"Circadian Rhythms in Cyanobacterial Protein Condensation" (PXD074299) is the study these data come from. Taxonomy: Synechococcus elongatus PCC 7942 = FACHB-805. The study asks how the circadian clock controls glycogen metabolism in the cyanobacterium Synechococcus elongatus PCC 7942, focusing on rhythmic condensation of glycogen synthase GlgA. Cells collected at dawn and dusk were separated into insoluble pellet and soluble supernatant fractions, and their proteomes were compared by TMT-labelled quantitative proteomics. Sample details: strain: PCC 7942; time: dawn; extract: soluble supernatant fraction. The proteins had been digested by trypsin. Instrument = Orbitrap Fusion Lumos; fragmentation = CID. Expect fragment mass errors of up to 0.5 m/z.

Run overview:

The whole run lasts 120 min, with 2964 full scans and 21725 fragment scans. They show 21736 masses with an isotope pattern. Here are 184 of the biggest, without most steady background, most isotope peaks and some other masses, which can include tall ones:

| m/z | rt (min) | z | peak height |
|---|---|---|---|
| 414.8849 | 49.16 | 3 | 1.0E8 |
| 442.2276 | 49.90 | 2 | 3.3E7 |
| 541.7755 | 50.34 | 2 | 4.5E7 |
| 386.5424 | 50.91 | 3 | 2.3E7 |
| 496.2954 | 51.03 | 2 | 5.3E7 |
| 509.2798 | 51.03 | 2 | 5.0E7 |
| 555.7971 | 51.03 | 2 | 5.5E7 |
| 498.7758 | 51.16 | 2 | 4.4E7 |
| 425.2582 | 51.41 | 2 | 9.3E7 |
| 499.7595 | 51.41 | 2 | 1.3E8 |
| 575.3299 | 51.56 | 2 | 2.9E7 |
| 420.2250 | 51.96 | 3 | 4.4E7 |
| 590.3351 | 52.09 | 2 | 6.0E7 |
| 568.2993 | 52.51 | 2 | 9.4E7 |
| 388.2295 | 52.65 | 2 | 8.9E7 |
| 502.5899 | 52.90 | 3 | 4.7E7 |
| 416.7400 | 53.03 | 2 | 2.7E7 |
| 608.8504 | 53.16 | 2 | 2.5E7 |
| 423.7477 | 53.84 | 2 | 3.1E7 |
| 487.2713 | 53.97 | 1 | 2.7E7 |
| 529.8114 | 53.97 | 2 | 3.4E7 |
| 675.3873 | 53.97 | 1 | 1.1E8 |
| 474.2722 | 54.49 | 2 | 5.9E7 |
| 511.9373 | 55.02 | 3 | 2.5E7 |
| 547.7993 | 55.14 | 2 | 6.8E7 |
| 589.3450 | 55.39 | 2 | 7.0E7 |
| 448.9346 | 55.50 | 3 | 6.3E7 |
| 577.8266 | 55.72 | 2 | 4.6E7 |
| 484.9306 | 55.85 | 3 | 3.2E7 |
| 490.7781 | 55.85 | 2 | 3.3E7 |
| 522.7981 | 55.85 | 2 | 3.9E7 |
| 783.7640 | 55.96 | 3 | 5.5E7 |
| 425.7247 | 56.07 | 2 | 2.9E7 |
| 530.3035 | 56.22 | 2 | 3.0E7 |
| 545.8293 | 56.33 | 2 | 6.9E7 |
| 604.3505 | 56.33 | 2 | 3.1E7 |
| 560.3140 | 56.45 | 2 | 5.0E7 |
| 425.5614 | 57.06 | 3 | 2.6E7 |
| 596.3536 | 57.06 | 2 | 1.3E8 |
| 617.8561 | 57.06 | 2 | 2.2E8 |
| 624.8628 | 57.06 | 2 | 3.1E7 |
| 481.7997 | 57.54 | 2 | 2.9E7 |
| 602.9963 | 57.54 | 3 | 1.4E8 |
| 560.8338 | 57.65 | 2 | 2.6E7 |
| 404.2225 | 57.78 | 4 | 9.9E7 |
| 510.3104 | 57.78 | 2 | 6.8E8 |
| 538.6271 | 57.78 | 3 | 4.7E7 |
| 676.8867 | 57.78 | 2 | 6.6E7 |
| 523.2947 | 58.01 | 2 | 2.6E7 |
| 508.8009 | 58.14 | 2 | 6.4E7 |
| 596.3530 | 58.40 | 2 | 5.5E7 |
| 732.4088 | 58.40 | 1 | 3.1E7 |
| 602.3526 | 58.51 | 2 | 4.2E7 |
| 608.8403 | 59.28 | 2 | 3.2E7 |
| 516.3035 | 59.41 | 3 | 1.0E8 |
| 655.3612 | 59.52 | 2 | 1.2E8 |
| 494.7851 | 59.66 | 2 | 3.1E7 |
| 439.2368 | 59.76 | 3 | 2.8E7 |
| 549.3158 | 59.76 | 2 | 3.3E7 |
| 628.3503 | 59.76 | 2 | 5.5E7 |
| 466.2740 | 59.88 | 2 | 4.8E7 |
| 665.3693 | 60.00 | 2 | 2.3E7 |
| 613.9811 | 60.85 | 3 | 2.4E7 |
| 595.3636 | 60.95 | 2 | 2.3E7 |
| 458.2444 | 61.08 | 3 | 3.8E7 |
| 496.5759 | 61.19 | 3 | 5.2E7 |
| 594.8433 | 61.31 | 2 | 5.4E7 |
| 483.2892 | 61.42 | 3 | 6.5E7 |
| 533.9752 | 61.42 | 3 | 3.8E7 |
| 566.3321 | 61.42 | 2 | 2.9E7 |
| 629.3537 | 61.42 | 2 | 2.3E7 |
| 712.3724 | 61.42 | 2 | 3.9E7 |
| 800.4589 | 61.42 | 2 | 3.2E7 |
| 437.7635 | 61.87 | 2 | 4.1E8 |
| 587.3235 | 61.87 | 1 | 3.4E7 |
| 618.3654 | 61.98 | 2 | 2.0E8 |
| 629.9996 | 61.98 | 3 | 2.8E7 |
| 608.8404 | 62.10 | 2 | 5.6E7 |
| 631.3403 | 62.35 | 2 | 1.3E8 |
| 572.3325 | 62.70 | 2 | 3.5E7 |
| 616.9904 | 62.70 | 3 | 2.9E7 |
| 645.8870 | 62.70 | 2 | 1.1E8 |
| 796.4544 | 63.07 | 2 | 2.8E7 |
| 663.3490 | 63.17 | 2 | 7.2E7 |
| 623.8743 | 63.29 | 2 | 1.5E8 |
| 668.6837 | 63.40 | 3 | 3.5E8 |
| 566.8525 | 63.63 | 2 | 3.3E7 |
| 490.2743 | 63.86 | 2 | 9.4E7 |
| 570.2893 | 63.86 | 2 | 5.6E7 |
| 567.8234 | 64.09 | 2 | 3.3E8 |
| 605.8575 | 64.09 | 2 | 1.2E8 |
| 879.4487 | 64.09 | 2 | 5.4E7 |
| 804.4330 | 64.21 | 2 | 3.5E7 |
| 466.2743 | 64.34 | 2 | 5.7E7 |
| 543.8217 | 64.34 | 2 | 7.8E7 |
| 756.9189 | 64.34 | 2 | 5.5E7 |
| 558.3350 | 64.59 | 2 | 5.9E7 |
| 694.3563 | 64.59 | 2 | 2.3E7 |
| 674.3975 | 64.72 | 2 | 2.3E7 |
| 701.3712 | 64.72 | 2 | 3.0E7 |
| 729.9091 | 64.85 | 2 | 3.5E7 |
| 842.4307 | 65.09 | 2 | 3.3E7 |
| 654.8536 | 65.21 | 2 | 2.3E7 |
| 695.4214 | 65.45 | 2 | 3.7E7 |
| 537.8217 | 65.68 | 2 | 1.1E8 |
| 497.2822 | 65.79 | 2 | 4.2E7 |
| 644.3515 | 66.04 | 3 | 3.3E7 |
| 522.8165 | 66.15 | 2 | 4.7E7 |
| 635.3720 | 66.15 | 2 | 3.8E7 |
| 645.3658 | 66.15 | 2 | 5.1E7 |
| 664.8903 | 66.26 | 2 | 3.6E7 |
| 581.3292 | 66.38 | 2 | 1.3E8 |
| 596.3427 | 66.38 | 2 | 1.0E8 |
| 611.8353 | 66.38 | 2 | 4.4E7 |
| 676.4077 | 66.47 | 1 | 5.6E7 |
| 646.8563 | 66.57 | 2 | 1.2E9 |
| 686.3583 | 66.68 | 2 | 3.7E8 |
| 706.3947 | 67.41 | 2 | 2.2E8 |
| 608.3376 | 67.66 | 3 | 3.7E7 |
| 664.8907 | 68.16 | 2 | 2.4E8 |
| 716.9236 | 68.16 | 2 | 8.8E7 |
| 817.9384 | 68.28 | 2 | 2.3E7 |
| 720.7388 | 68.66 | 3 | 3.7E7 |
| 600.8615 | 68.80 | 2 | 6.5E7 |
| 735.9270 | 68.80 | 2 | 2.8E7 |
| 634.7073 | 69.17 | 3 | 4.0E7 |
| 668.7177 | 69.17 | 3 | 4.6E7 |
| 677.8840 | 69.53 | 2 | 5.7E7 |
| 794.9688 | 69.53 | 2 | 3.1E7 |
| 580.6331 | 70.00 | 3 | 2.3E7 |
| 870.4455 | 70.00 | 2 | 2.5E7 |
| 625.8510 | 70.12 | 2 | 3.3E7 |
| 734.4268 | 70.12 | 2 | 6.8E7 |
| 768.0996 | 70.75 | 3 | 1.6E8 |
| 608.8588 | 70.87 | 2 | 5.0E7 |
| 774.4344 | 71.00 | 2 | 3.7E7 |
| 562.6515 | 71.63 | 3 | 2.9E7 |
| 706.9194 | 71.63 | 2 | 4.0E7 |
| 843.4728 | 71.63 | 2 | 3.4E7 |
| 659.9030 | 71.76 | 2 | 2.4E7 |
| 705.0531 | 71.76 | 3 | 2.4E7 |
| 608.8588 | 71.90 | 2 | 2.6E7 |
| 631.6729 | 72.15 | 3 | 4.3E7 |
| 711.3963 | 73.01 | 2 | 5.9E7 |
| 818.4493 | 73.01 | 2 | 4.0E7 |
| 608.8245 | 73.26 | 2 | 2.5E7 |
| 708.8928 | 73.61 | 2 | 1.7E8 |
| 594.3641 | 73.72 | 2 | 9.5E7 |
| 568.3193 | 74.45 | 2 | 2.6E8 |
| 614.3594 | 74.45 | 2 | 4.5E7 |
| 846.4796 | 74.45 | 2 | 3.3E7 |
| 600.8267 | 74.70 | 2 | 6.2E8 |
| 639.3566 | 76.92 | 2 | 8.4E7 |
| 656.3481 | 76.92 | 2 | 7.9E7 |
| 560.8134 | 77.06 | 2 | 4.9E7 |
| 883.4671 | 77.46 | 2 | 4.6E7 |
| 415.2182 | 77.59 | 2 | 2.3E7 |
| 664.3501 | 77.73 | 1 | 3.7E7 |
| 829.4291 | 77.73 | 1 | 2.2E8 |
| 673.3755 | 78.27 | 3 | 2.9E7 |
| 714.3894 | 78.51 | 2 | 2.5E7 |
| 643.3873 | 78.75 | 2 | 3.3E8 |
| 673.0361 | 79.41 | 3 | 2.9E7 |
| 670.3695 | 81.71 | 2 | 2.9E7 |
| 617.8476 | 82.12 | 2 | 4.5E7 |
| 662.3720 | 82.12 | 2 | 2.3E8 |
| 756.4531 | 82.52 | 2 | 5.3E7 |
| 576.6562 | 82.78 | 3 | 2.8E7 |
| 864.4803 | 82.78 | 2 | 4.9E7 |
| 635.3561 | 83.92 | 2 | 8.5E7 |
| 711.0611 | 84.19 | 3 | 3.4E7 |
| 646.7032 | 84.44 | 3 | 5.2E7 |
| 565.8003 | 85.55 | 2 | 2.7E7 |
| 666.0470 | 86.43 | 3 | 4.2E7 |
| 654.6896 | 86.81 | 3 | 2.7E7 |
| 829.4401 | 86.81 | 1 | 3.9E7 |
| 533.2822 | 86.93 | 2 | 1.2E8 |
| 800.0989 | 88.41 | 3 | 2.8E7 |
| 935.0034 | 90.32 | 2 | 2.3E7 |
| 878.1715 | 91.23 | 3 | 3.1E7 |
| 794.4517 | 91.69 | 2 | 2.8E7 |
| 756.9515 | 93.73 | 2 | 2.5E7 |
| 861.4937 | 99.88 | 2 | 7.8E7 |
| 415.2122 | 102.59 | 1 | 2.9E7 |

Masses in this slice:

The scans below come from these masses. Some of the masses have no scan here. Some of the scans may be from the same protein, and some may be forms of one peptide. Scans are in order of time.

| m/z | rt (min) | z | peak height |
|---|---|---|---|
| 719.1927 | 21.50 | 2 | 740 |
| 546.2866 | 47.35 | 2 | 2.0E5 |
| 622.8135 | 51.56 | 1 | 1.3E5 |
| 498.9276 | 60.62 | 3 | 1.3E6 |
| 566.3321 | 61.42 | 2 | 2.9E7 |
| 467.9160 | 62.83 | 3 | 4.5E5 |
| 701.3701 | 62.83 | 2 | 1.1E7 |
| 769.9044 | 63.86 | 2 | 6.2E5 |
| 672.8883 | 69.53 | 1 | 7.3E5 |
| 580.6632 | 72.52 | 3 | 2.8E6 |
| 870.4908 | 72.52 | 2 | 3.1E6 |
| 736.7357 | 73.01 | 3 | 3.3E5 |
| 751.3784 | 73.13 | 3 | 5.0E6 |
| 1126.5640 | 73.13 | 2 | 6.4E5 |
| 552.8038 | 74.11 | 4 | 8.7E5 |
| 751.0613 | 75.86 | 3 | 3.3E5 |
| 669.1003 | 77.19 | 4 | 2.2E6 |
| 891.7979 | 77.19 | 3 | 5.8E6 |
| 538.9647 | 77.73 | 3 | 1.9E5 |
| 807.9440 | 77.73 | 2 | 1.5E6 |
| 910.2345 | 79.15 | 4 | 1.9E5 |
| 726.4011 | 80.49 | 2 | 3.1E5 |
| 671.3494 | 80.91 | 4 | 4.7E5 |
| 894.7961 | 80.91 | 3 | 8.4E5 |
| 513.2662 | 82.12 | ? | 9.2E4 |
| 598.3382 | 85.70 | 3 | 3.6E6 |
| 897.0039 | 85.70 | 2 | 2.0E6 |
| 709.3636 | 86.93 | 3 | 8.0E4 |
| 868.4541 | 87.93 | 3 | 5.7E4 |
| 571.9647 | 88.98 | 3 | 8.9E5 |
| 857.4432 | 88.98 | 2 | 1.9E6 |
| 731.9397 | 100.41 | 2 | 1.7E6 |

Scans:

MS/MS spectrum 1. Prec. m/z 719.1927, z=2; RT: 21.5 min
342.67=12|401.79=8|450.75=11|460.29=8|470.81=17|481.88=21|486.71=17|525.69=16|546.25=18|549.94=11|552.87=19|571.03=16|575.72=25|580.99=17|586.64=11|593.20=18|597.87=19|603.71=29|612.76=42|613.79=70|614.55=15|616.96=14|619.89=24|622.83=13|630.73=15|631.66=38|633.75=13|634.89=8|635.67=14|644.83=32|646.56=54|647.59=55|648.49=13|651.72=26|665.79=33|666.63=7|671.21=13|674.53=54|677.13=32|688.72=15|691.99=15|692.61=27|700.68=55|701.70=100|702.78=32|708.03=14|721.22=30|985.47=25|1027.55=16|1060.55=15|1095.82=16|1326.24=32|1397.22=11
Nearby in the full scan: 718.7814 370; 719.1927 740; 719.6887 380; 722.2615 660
Leading candidate: unknown

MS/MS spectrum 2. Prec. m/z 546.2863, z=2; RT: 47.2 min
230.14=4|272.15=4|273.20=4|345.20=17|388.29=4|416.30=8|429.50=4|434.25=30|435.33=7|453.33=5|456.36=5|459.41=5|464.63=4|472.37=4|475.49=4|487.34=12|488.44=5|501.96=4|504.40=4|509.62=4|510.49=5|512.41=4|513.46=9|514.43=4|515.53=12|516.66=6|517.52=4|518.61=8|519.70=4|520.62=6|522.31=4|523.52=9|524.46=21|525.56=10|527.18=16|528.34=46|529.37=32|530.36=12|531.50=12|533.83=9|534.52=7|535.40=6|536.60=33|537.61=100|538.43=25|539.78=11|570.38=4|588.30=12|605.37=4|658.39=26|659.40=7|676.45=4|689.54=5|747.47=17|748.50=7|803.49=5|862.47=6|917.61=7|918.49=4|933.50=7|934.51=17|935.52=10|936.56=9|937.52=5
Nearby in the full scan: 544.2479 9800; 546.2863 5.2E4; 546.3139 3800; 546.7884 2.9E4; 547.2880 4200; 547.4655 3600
Leading candidate: [+229.1629]-DAATTNNR (almost certain, 99%)
Protein: Ribonuclease H (rnhA, Q31L56)
What each peak is:
p-H2O++	537.61
y6-H2O	658.39
y7	747.47
b1	345.20
b3	487.34
b4	588.30
b2	416.30
b7	917.61
y7 iso1	748.50
a3	459.41
b6	803.49
b3 iso1	488.44
b5	689.54
y2-NH3	272.15
b4-H2O	570.38
a2	388.29
b7 iso1	918.49
y5	605.37
y6	676.45
y4	504.40

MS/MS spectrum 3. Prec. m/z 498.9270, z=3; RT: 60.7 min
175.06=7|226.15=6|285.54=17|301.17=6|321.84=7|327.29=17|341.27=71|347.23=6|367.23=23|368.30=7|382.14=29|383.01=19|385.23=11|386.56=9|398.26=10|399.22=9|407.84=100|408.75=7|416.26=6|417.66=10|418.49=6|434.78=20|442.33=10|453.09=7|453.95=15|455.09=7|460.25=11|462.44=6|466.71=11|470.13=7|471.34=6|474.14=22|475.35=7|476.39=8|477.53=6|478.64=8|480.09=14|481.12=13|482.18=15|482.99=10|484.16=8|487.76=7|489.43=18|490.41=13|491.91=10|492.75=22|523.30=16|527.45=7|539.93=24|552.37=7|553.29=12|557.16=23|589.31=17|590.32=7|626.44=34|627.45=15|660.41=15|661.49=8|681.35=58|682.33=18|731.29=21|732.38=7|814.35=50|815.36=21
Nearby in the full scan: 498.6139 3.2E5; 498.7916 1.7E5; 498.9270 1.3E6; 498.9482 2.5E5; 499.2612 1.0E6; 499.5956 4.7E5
Leading candidate: [+229.1629]-HWQPQELGDR (almost certain, 99%)
Protein: Ribosomal protein L11 methyltransferase (prmA, Q31N39)
What each peak is:
y7++	407.84
b3++	341.27
b3	681.35
y7	814.35
b1	367.23
y7 iso1	815.36
b3 iso1	682.33
y5	589.31
b5++	453.95
b2	553.29
y4	460.25
y4-H2O	442.33
b1 iso1	368.30
y1	175.06
y5 iso1	590.32
y3	347.23

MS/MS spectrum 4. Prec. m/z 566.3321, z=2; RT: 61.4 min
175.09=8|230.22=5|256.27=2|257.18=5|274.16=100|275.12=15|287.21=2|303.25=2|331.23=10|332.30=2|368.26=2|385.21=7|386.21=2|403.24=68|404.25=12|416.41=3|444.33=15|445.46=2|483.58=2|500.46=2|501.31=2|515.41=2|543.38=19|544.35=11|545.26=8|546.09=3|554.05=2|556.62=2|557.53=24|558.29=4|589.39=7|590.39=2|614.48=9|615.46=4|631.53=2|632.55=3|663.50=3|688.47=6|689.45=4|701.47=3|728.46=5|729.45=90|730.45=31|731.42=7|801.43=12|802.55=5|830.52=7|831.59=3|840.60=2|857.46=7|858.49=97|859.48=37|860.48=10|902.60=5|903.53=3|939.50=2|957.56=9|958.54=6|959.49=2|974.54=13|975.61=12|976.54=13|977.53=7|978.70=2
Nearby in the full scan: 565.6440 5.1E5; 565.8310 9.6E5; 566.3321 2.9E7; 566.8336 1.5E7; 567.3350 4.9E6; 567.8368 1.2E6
Leading candidate: [+229.1629]-TLVADEVR (almost certain, 99%)
Protein: Transcriptional regulator, XRE family (Synpcc7942_0077, Q31S60)
What each peak is:
y2	274.16
b6	858.49
b5	729.45
y3	403.24
b6 iso1	859.48
b5 iso1	730.45
p-H2O++	557.53
b3	543.38
b2	444.33
y3 iso1	404.25
y7	801.43
b1	331.23
b7	957.56
b4	614.48
y1	175.09
y5	589.39
a6	830.52
y3-H2O	385.21
y6	688.47
b7 iso1	958.54
y2-NH3	257.18
y7 iso1	802.55
b4 iso1	615.46
a5	701.47
a2	416.41
y2-H2O	256.27
b7-H2O	939.50
a1	303.25
y5 iso1	590.39
a3	515.41
b2 iso1	445.46

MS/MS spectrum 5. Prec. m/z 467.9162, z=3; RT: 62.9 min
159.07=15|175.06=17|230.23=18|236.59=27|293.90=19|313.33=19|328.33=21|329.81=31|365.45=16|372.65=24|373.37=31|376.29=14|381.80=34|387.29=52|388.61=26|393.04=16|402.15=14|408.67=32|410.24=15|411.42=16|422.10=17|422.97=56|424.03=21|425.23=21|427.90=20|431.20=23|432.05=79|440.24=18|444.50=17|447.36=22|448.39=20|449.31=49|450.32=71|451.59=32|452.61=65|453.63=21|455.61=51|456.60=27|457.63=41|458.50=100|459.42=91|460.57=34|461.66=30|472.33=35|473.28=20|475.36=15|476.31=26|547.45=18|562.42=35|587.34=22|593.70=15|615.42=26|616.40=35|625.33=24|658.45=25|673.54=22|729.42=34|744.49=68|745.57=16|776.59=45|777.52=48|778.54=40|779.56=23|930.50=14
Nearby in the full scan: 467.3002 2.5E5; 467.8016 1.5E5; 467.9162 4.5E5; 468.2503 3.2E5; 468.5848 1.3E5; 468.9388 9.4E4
Leading candidate: [+229.1629]-VQSEAWPAER (almost certain, 98%)
Protein: Probable 2-phosphosulfolactate phosphatase (comB, Q31K00)
What each peak is:
b5	744.49
y4	472.33
y6	729.42
y5++	329.81
y5	658.45
b5++	372.65
b4	673.54
b2-NH3	440.24
y1	175.06
y6++	365.45
b5 iso1	745.57
immonium W	159.07
b6	930.50

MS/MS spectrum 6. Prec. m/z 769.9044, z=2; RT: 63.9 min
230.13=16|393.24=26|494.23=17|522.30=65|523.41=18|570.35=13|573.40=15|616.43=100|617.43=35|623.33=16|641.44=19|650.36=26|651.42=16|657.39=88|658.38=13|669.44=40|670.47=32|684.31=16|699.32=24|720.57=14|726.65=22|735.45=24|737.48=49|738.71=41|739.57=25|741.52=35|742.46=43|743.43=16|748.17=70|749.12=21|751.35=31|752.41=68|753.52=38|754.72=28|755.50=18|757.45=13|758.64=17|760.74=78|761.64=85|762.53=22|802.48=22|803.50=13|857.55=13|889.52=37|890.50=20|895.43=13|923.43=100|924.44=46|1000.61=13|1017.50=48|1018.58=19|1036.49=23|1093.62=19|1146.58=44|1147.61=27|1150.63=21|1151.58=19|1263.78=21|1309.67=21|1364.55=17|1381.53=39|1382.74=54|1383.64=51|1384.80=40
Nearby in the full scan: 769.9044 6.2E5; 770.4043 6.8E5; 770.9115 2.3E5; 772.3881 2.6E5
Leading candidate: [+229.1629]-YEQSGELGGLTR (almost certain, 99%)
Protein: Threonine--tRNA ligase (thrS, Q31JY3)
What each peak is:
y6	616.43
b6	923.43
p-H2O++	760.74
b2	522.30
b4	737.48
y10	1017.50
b6 iso1	924.44
y11	1146.58
y9	889.52
y6 iso1	617.43
y11 iso1	1147.61
b3	650.36
b1	393.24
b7	1036.49
y8	802.48
b9	1150.63
b10	1263.78
y9 iso1	890.50
b8	1093.62
y10 iso1	1018.58
b9 iso1	1151.58
b2 iso1	523.41
a2	494.23
a6	895.43
y10-NH3	1000.61
y8 iso1	803.50

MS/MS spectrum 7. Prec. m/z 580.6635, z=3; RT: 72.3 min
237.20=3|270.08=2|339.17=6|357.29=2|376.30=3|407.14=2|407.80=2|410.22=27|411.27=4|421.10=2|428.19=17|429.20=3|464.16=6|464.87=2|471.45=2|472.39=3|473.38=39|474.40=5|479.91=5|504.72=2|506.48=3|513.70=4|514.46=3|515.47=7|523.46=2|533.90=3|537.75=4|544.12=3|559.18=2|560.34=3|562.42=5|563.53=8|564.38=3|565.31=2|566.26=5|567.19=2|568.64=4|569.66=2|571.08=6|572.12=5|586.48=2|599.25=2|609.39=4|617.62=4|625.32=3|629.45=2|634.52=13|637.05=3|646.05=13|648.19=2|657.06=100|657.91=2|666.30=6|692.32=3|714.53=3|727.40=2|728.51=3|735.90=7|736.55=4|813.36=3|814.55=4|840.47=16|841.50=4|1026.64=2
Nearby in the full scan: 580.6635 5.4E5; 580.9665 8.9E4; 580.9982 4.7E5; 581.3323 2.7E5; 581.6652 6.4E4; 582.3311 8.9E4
Leading candidate: [+42.0106]-VQSAPSTEAIQLPK[+229.1629] (almost certain, 99%)
Protein: Threonine--tRNA ligase (thrS, Q31JY3)
What each peak is:
y10++	657.06
y2	473.38
b4-H2O	410.22
b4	428.19
b12++	634.52
y12++	735.90
b3-H2O	339.17
y2 iso1	474.40
y1	376.30
y4	714.53
b4 iso1	429.20
b2	270.08
y3	586.48

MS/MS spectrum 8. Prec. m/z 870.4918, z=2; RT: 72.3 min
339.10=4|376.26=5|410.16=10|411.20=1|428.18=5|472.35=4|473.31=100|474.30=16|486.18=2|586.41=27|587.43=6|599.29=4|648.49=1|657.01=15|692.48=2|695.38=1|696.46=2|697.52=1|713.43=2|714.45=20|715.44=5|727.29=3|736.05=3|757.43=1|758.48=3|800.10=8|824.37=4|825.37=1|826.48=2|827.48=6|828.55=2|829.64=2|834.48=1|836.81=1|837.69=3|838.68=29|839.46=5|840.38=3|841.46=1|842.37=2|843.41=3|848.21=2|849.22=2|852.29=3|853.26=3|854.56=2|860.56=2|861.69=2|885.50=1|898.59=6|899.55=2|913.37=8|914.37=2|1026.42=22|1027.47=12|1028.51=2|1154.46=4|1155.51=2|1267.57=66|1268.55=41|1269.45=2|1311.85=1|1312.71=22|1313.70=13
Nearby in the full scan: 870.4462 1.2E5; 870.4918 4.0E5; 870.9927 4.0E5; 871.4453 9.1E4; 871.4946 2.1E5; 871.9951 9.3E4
Same neutral mass as scan 7, in a different charge state and at about the same time. Shared peaks include scan 7's b4, y1, y2, y3, y4, y10++ and y12++.
Leading candidate: [+42.0106]-VQSAPSTEAIQLPK[+229.1629] (almost certain, 99%)
Protein: Threonine--tRNA ligase (thrS, Q31JY3)
What each peak is:
y2	473.31
b12	1267.57
b12 iso1	1268.55
y3	586.41
b10	1026.42
y10	1312.71
y4	714.45
y2 iso1	474.30
y10++	657.01
y10 iso1	1313.70
b10 iso1	1027.47
b4-H2O	410.16
y13++	800.10
b9	913.37
y5	827.48
y3 iso1	587.43
y6	898.59
y1	376.26
b4	428.18
y4 iso1	715.44
b11	1154.46
b3-H2O	339.10
b8-H2O	824.37
y9-H2O++	599.29
y12++	736.05
b8	842.37
b9 iso1	914.37
y6 iso1	899.55
b11 iso1	1155.51
y5 iso1	828.55

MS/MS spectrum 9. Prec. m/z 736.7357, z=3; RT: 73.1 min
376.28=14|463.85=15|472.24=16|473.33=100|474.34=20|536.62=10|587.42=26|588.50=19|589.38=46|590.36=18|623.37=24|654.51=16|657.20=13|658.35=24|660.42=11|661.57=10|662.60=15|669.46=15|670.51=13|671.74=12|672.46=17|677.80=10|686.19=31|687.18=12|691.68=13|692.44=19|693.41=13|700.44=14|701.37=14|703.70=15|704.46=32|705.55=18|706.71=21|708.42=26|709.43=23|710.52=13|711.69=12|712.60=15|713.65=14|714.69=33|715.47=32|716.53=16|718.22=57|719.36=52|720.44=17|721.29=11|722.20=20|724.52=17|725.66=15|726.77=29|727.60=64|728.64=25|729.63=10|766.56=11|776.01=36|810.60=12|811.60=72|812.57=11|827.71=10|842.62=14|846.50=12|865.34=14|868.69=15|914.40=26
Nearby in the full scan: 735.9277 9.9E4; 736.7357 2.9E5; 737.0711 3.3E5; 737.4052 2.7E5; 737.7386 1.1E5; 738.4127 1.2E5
Leading candidate: [+229.1629]-VNASQLSTYEDLANPK[+229.1629] (highly likely, 90%)
Protein: Iron deficiency-induced protein A (idiA, Q31L64)
What each peak is:
y2	473.33
b13++	811.60
b12++	776.01
y3	587.42
y4	658.35
y2 iso1	474.34
y1	376.28
b6	842.62

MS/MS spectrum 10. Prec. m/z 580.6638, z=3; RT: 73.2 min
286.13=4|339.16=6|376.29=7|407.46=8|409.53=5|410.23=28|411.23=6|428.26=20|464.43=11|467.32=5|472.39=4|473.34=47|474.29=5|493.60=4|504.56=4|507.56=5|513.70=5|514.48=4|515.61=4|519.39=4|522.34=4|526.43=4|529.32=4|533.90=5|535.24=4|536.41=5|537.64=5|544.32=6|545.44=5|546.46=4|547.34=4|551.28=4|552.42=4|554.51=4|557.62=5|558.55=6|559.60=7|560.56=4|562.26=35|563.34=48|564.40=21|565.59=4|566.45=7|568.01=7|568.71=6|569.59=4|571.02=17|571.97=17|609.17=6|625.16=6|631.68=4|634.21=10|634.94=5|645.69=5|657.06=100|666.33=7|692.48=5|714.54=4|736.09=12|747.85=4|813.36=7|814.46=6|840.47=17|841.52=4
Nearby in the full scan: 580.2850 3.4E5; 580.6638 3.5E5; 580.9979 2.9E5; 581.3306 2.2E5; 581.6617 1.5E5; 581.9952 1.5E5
Same neutral mass as scan 8, at another charge. The peaks in common include that scan's b4, y1, y2, y4, y10++ and y12++.
Leading candidate: [+42.0106]-VQSAPSTEAIQLPK[+229.1629] (almost certain, 99%)
Protein: Threonine--tRNA ligase (thrS, Q31JY3)
What each peak is:
y10++	657.06
y2	473.34
b4-H2O	410.23
b4	428.26
y12++	736.09
b12++	634.21
y1	376.29
y2 iso1	474.29
y4	714.54

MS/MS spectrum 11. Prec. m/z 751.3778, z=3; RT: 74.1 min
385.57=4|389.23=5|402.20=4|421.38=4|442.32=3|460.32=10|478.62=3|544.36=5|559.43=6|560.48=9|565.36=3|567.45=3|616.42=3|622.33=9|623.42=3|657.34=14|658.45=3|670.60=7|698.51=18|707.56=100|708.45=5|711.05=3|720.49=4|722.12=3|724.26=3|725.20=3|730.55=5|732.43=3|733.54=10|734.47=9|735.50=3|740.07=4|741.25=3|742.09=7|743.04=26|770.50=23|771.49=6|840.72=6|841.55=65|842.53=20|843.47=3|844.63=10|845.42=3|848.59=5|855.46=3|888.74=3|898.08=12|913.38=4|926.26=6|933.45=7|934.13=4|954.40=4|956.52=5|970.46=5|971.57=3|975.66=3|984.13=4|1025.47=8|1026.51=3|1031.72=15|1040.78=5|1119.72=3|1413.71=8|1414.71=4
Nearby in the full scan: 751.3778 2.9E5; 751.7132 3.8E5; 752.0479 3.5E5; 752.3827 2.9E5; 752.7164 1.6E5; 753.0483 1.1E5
Leading candidate: [+229.1629]-VTNPSDIYYGYQGYVQR (highly likely, 90%)
Protein: DUF3252 domain-containing protein (Synpcc7942_2257, Q31KY2)
What each peak is:
b11-H2O++	743.04
b13++	844.63
y6-NH3	733.54
y5	622.33
b8++	560.48
y8	970.46
b3	544.36
b7	956.52
y7	913.38
b8	1119.72
y4	565.36
b15++	975.66
y6-H2O	732.43
y9++	567.45
y8 iso1	971.57

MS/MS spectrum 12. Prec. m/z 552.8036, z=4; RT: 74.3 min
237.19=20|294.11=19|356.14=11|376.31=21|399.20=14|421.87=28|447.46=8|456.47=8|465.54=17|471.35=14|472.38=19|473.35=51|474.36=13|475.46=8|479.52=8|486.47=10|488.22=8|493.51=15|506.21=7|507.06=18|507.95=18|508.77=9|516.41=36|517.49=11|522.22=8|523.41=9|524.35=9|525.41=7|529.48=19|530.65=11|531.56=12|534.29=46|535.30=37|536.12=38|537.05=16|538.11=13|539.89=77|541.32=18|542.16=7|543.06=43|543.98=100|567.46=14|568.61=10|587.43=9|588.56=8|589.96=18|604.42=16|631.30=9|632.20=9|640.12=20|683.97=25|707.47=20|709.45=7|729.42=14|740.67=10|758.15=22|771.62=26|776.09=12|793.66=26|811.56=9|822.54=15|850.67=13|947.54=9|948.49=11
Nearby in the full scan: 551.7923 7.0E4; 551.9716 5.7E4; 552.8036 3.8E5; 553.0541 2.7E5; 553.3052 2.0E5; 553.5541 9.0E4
Same neutral mass as scan 9, in a different charge state. Shared peaks include that scan's b12++, b13++, y1, y2 and y3.
Leading candidate: [+229.1629]-VNASQLSTYEDLANPK[+229.1629] (almost certain, 99%)
Protein: Iron deficiency-induced protein A (idiA, Q31L64)
What each peak is:
y2	473.35
y5	771.62
y10++	683.97
y1	376.31
y8++	589.96
b5	729.42
y2 iso1	474.36
b12++	776.09
y11++	740.67
b13++	811.56
y3	587.43
y2-NH3	456.47

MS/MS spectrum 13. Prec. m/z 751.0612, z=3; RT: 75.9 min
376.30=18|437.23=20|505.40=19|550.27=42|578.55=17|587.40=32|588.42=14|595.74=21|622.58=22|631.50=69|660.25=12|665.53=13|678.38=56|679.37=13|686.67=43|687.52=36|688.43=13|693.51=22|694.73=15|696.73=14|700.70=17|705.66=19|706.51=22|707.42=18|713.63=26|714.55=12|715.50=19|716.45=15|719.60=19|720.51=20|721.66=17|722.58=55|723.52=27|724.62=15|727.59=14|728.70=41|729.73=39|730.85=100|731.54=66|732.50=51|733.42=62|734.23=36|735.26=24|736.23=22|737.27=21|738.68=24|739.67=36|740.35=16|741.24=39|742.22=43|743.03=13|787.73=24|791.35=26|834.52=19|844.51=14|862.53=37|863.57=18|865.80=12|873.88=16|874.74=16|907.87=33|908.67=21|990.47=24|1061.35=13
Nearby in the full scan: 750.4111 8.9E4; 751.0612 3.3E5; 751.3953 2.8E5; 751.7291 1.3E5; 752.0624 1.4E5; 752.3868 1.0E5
Leading candidate: [+229.1629]-ISASVFGANNAQALQLM[+15.9949]DR (almost certain, 99%)
Protein: Iron deficiency-induced protein A (idiA, Q31L64)
What each peak is:
b13++	730.85
b11++	631.50
y5	678.38
b12-H2O++	686.67
y4	550.27
y7	862.53
b16++	907.87
y6	791.35
b14++	787.73
y8	990.47
y3	437.23
b6	834.52
y7 iso1	863.57
y5 iso1	679.37

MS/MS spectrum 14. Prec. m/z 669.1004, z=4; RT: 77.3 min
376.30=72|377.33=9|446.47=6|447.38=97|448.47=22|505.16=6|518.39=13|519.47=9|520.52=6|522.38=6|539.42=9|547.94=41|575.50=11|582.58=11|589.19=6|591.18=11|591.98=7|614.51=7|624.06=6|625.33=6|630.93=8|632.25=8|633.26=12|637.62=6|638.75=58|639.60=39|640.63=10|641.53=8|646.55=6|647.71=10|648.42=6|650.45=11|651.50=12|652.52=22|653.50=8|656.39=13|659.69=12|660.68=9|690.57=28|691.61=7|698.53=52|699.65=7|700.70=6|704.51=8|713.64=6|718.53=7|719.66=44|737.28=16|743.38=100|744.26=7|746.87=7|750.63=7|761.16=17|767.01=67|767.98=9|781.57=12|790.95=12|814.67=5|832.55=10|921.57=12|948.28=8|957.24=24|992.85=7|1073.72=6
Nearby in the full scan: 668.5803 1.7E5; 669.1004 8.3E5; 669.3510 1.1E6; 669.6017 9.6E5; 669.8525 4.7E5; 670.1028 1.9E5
Leading candidate: [+229.1629]-SSSNVYNLSLTGEM[+15.9949]IAADGAAK[+229.1629] (highly likely, 90%)
Protein: Iron deficiency-induced protein A (idiA, Q31L64)
What each peak is:
y2	447.38
y1	376.30
b11++	698.53
b8++	547.94
y5 or y12++	690.57
b16++	957.24
y2 iso1	448.47
y3	518.39
b15++	921.57
y14-H2O++	781.57
y4	575.50
y7	832.55
y1 iso1	377.33
b5	704.51
y13++	746.87

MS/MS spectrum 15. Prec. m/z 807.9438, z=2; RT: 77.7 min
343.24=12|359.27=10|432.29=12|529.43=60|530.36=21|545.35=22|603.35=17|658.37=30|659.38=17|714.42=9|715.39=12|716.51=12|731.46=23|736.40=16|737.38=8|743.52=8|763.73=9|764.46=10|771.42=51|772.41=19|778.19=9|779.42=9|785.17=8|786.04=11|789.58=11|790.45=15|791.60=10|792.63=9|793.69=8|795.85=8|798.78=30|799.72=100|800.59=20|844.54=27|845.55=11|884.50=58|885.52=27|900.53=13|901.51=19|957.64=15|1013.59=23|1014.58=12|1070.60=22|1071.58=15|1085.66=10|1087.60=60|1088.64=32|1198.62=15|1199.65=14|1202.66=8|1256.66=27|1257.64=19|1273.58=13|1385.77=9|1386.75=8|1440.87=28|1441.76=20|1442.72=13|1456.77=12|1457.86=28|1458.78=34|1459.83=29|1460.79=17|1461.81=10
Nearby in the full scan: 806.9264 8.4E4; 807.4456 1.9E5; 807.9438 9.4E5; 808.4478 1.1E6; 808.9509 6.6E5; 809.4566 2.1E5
Leading candidate: [+229.1629]-EGNQILWQLER (almost certain, 99%)
Protein: Ribonuclease H (rnhA, Q31L56)
What each peak is:
b6	884.50
b5	771.42
p-H2O++	798.78
b4	658.37
b10	1440.87
y6	844.54
b6 iso1	885.52
y10	1256.66
y5	731.46
b7	1070.60
y4	545.35
b3	530.36
b10 iso1	1441.76
b5 iso1	772.41
y10 iso1	1257.64
b4 iso1	659.38
b8	1198.62
b7 iso1	1071.58
y7	957.64
y9	1199.65
y6 iso1	845.55
b1	359.27
y8	1085.66
y5-NH3	714.42
a5	743.52

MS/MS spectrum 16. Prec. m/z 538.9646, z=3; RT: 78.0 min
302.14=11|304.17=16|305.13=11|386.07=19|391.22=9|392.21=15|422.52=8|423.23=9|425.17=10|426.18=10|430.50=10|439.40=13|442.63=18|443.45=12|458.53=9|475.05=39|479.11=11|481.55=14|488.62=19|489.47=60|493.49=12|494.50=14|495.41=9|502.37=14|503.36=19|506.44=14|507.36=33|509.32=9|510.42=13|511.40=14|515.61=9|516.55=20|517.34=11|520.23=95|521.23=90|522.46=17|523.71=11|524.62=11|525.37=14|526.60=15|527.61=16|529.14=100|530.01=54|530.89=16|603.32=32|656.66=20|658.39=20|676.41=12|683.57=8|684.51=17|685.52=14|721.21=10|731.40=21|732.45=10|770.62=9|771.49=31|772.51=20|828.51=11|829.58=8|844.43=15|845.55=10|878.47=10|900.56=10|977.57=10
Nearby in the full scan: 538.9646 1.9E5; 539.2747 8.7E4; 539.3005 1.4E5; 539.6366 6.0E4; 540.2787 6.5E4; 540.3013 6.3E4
Same neutral mass as scan 15, in a different charge state and at about the same time. Recurring here: that scan's b4, b5, y5 and y6.
Leading candidate: [+229.1629]-EGNQILWQLER (highly likely, 90%)
Protein: Ribonuclease H (rnhA, Q31L56)
What each peak is:
b5	771.49
y5	731.40
b5 iso1	772.51
b4	658.39
b9++	656.66
y2	304.17
y6	844.43
y6 iso1	845.55
y5 iso1	732.45
y6++	423.23

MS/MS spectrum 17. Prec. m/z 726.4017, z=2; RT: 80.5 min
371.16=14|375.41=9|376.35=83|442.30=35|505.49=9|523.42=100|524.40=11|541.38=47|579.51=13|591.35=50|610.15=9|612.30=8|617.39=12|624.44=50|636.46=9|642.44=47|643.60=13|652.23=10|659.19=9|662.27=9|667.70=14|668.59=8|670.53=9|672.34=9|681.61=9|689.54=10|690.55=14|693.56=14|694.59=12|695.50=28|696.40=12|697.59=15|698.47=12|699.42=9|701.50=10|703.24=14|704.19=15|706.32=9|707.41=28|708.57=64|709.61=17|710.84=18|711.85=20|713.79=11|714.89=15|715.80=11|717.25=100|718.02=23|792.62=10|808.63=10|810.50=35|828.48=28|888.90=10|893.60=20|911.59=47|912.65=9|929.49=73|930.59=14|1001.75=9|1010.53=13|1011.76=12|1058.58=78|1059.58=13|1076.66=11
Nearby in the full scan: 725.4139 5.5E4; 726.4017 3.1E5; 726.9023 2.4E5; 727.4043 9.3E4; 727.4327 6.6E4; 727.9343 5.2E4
Leading candidate: [+42.0106]-SVAAAVTDATFK[+229.1629] (almost certain, 99%)
Protein: Thioredoxin 1 (trxA, P12243)
What each peak is:
p-H2O++	717.25
y2	523.42
y1	376.35
b11-H2O	1058.58
b10	929.49
y3	624.44
y6	911.59
b6	541.38
b7	642.44
b5	442.30
y5	810.50
b9	828.48
y4	695.50
y6-H2O	893.60
b4	371.16
b10 iso1	930.59
y7	1010.53
b7 iso1	643.60
b11-H2O iso1	1059.58
y4 iso1	696.40
y2 iso1	524.40
b11	1076.66
y6 iso1	912.65

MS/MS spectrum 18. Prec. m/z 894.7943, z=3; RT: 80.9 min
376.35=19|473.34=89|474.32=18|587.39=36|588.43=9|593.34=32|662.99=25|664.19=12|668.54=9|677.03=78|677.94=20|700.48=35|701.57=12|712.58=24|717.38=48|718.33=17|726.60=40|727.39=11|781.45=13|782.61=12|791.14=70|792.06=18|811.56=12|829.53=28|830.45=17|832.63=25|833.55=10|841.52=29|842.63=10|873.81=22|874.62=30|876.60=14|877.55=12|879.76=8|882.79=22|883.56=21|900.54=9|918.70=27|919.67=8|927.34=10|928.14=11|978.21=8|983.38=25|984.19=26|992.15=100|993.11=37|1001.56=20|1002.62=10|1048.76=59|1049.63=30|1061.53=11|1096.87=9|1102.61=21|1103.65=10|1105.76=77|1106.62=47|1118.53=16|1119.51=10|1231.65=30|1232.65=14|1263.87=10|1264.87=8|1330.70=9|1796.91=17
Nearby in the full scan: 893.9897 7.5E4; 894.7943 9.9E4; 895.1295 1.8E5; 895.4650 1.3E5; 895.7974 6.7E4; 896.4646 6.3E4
Leading candidate: [+229.1629]-WWDLC[+57.0215]AGPHVETTAELNPK[+229.1629] (almost certain, 99%)
Protein: Threonine--tRNA ligase (thrS, Q31JY3)
What each peak is:
b15++	992.15
y2	473.34
b9++	677.03
b17++	1105.76
b11++	791.14
b16++	1048.76
b3	717.38
b10++	726.60
y3	587.39
y4	700.48
y9	1231.65
b12++	841.52
y5	829.53
b14-H2O++ or y15-NH3++	918.70
b12-H2O++	832.63
y8	1102.61
y7	1001.56
y1	376.35
y2 iso1	474.32
b3 iso1	718.33
b7	1118.53
y9 iso1	1232.65
y4 iso1	701.57
y13++ or y5-H2O	811.56
b6	1061.53
y8 iso1	1103.65
y15++ or b14++	927.34
b7 iso1	1119.51
y7 iso1	1002.62
y3 iso1	588.43
y10	1330.70
y6	900.54

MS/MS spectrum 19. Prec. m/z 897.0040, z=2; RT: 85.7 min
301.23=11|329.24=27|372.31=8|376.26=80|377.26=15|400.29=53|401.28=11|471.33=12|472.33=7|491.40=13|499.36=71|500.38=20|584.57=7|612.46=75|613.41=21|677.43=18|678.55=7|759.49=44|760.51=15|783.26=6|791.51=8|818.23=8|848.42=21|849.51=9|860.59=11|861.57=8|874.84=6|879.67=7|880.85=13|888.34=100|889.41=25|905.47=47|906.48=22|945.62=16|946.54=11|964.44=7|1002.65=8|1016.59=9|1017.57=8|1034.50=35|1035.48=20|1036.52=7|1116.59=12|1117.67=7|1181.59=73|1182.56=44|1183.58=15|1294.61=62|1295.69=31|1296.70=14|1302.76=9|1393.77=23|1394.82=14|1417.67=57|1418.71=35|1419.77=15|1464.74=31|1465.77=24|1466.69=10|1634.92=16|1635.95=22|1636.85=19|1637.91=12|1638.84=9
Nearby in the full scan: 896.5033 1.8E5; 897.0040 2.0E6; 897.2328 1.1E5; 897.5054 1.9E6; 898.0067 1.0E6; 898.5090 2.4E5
Leading candidate: [+229.1629]-VAVLFEGGNWDK[+229.1629] (almost certain, 99%)
Protein: DUF3252 domain-containing protein (Synpcc7942_2257, Q31KY2)
What each peak is:
p-H2O++	888.34
y1	376.26
b4	612.46
y8	1181.59
b3	499.36
y9	1294.61
b11	1417.67
b2	400.29
y6	905.47
b5	759.49
y8 iso1	1182.56
b11 iso1	1418.71
y7	1034.50
y9 iso1	1295.69
y11	1464.74
b1	329.24
y11 iso1	1465.77
y10	1393.77
y6 iso1	906.48
b4 iso1	613.41
y5	848.42
b3 iso1	500.38
y7 iso1	1035.48
y3	677.43
b7	945.62
y1 iso1	377.26
b5 iso1	760.51
y10 iso1	1394.82
y2	491.40
a3	471.33
b9	1116.59
b7 iso1	946.54
b2 iso1	401.28
a1	301.23
y5 iso1	849.51
b10	1302.76
y7-H2O	1016.59
y4	791.51
a2	372.31
b8	1002.65
a4	584.57
y3 iso1	678.55
b9 iso1	1117.67

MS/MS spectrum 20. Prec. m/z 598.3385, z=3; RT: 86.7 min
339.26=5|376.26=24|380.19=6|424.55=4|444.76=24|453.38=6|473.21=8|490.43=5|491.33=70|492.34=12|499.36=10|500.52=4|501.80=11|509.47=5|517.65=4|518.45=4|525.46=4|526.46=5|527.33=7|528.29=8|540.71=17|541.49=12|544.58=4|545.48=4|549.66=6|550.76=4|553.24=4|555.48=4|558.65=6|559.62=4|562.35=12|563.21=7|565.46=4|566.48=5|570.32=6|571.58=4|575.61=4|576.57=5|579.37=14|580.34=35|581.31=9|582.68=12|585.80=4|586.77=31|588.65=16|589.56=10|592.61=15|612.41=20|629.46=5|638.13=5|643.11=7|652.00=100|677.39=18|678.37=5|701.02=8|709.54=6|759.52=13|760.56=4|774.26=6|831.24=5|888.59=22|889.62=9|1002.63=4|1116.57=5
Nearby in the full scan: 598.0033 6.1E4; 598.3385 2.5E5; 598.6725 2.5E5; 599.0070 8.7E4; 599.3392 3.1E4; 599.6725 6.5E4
Same neutral mass as scan 19, at another charge. Recurring here: that scan's b3, b4, b5, b8, b9, y1, y2 and y3.
Leading candidate: [+229.1629]-VAVLFEGGNWDK[+229.1629] (almost certain, 99%)
Protein: DUF3252 domain-containing protein (Synpcc7942_2257, Q31KY2)
What each peak is:
b10++	652.00
y2	491.33
y1	376.26
b6	888.59
b4	612.41
y3	677.39
p-H2O+++	592.61
b5	759.52
y2 iso1	492.34
b8++	501.80
b3	499.36
b6 iso1	889.62
b7++ or y2-H2O	473.21
y6++	453.38
b11++	709.54
b9	1116.57
y3 iso1	678.37
b8	1002.63
b5 iso1	760.56
b3 iso1	500.52

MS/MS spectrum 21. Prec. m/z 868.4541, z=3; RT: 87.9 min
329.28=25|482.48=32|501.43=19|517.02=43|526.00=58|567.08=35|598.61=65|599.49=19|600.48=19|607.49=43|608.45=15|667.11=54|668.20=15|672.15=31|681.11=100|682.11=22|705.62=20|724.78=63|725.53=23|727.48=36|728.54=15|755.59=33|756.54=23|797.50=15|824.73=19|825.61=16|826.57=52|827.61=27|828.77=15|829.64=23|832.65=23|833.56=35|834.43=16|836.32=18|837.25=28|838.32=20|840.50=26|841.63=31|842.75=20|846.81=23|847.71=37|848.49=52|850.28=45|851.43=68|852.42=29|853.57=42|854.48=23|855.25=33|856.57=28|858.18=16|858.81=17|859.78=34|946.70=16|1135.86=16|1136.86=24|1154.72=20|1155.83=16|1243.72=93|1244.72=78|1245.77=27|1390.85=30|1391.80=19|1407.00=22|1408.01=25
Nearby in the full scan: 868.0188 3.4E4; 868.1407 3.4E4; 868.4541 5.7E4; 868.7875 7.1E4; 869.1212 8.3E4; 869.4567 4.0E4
Leading candidate: [+229.1629]-AQGLQVHSYFPAELWEETIR (highly likely, 90%)
Protein: Ribosomal protein L11 methyltransferase (prmA, Q31N39)
What each peak is:
b10++	681.11
y10	1243.72
y10 iso1	1244.72
b8++	526.00
b6	826.57
b9++	607.49
b5	727.48
y6	833.56
b7++	482.48
y11	1390.85
b6 iso1	827.61
b13++	829.64
y11 iso1	1391.80
y4-NH3	501.43
y6 iso1	834.43
y7 or b7-NH3	946.70
b5 iso1	728.54

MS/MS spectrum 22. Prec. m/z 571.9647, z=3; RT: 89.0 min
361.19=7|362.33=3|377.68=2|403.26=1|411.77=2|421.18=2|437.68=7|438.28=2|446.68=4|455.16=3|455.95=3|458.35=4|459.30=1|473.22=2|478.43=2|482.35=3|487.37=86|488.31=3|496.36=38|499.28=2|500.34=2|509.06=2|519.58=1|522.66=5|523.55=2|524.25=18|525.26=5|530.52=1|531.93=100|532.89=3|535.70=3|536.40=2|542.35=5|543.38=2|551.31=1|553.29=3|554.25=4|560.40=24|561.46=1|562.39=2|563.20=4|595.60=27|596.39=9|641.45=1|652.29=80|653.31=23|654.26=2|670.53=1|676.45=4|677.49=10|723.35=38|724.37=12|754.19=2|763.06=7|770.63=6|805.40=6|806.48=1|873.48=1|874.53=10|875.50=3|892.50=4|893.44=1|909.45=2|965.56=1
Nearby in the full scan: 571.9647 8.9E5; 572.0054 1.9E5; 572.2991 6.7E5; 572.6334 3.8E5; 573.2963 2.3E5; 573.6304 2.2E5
Leading candidate: [+229.1629]-AFDLESVAGAYWR (almost certain, 99%)
Protein: Threonine--tRNA ligase (thrS, Q31JY3)
What each peak is:
b8++	531.93
b7-H2O++	487.37
y5	652.29
y6	723.35
b7++	496.36
b10++	595.60
b9++	560.40
y5 iso1	653.31
y3	524.25
y6 iso1	724.37
b11++	677.49
b6-H2O	874.53
y2	361.19
b5	805.40
y3 iso1	525.26
b6	892.50
b3	563.20
b4	676.45
y8++	455.16
b6-H2O iso1	875.50
b6 iso1	893.44
b5 iso1	806.48

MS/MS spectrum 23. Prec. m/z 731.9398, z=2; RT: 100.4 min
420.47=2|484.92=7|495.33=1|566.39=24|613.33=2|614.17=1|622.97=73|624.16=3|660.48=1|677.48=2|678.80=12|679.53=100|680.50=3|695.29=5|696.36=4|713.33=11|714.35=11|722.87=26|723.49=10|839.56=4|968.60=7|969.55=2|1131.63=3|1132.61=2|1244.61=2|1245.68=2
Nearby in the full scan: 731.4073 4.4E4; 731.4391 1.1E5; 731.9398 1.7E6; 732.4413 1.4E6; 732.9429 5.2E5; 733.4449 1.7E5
Leading candidate: [+229.1629]-AAQLLLEYLLS (highly likely, 90%)
Protein: Iron deficiency-induced protein A (idiA, Q31L64)
What each peak is:
p-H2O++	722.87
b7	968.60
b6	839.56
b8	1131.63
b7 iso1	969.55
b8 iso1	1132.61
b4	613.33
y4	495.33

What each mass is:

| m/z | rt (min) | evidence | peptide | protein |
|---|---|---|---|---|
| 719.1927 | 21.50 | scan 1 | unassigned | - |
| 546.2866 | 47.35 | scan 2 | [+229.1629]-DAATTNNR | rnhA |
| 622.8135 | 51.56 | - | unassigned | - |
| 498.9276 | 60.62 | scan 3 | [+229.1629]-HWQPQELGDR | prmA |
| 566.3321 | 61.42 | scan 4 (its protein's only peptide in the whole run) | [+229.1629]-TLVADEVR | Transcriptional regulator, XRE family (Q31S60) (rests on one peptide) |
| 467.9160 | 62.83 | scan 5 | [+229.1629]-VQSEAWPAER | comB |
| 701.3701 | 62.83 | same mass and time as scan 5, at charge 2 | [+229.1629]-VQSEAWPAER | comB |
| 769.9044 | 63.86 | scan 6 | [+229.1629]-YEQSGELGGLTR | thrS |
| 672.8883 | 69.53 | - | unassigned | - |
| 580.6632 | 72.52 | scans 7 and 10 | [+42.0106]-VQSAPSTEAIQLPK[+229.1629] | thrS |
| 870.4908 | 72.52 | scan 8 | [+42.0106]-VQSAPSTEAIQLPK[+229.1629] | thrS |
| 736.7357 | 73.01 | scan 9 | [+229.1629]-VNASQLSTYEDLANPK[+229.1629] | idiA |
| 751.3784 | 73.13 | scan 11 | [+229.1629]-VTNPSDIYYGYQGYVQR | DUF3252 domain-containing protein (Q31KY2) |
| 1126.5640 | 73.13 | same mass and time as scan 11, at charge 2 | [+229.1629]-VTNPSDIYYGYQGYVQR | DUF3252 domain-containing protein (Q31KY2) |
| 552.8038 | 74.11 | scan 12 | [+229.1629]-VNASQLSTYEDLANPK[+229.1629] | idiA |
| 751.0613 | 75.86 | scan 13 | [+229.1629]-ISASVFGANNAQALQLM[+15.9949]DR | idiA |
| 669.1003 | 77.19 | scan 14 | [+229.1629]-SSSNVYNLSLTGEM[+15.9949]IAADGAAK[+229.1629] | idiA |
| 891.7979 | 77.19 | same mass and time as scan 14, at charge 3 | [+229.1629]-SSSNVYNLSLTGEM[+15.9949]IAADGAAK[+229.1629] | idiA |
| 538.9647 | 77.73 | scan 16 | [+229.1629]-EGNQILWQLER | rnhA |
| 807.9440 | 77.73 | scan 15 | [+229.1629]-EGNQILWQLER | rnhA |
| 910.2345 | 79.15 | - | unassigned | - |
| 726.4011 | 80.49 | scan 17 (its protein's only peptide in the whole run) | [+42.0106]-SVAAAVTDATFK[+229.1629] | trxA (rests on one peptide) |
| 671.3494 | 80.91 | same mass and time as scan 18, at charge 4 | [+229.1629]-WWDLC[+57.0215]AGPHVETTAELNPK[+229.1629] | thrS |
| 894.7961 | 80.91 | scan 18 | [+229.1629]-WWDLC[+57.0215]AGPHVETTAELNPK[+229.1629] | thrS |
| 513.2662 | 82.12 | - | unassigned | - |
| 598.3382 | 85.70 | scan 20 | [+229.1629]-VAVLFEGGNWDK[+229.1629] | DUF3252 domain-containing protein (Q31KY2) |
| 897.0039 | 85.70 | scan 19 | [+229.1629]-VAVLFEGGNWDK[+229.1629] | DUF3252 domain-containing protein (Q31KY2) |
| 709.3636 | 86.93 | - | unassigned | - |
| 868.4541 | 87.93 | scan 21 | [+229.1629]-AQGLQVHSYFPAELWEETIR | prmA |
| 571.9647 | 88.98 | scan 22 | [+229.1629]-AFDLESVAGAYWR | thrS |
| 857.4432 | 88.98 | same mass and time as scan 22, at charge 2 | [+229.1629]-AFDLESVAGAYWR | thrS |
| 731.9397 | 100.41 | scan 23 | [+229.1629]-AAQLLLEYLLS | idiA |

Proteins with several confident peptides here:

- Scans 2, 15 and 16: 2 peptides of Ribonuclease H (rnhA, Q31L56). These scans cover residues 41-48 and 247-257 of its 259 residues.
- Scans 3 and 21: 2 peptides of Ribosomal protein L11 methyltransferase (prmA, Q31N39). These scans cover residues 40-59 and 97-106 of its 299 residues.
- Scans 6, 7, 8, 10, 18 and 22: 4 peptides of Threonine--tRNA ligase (thrS, Q31JY3). These scans cover residues 2-15, 130-161 and 326-337 of its 604 residues.
- Scans 9, 12, 13, 14 and 23: 4 peptides of Iron deficiency-induced protein A (idiA, Q31L64). These scans cover residues 153-168, 177-198, 288-298 and 335-353 of its 357 residues.
- Scans 11, 19 and 20: 2 peptides of DUF3252 domain-containing protein (Synpcc7942_2257, Q31KY2). These scans cover residues 10-26 and 32-43 of its 55 residues.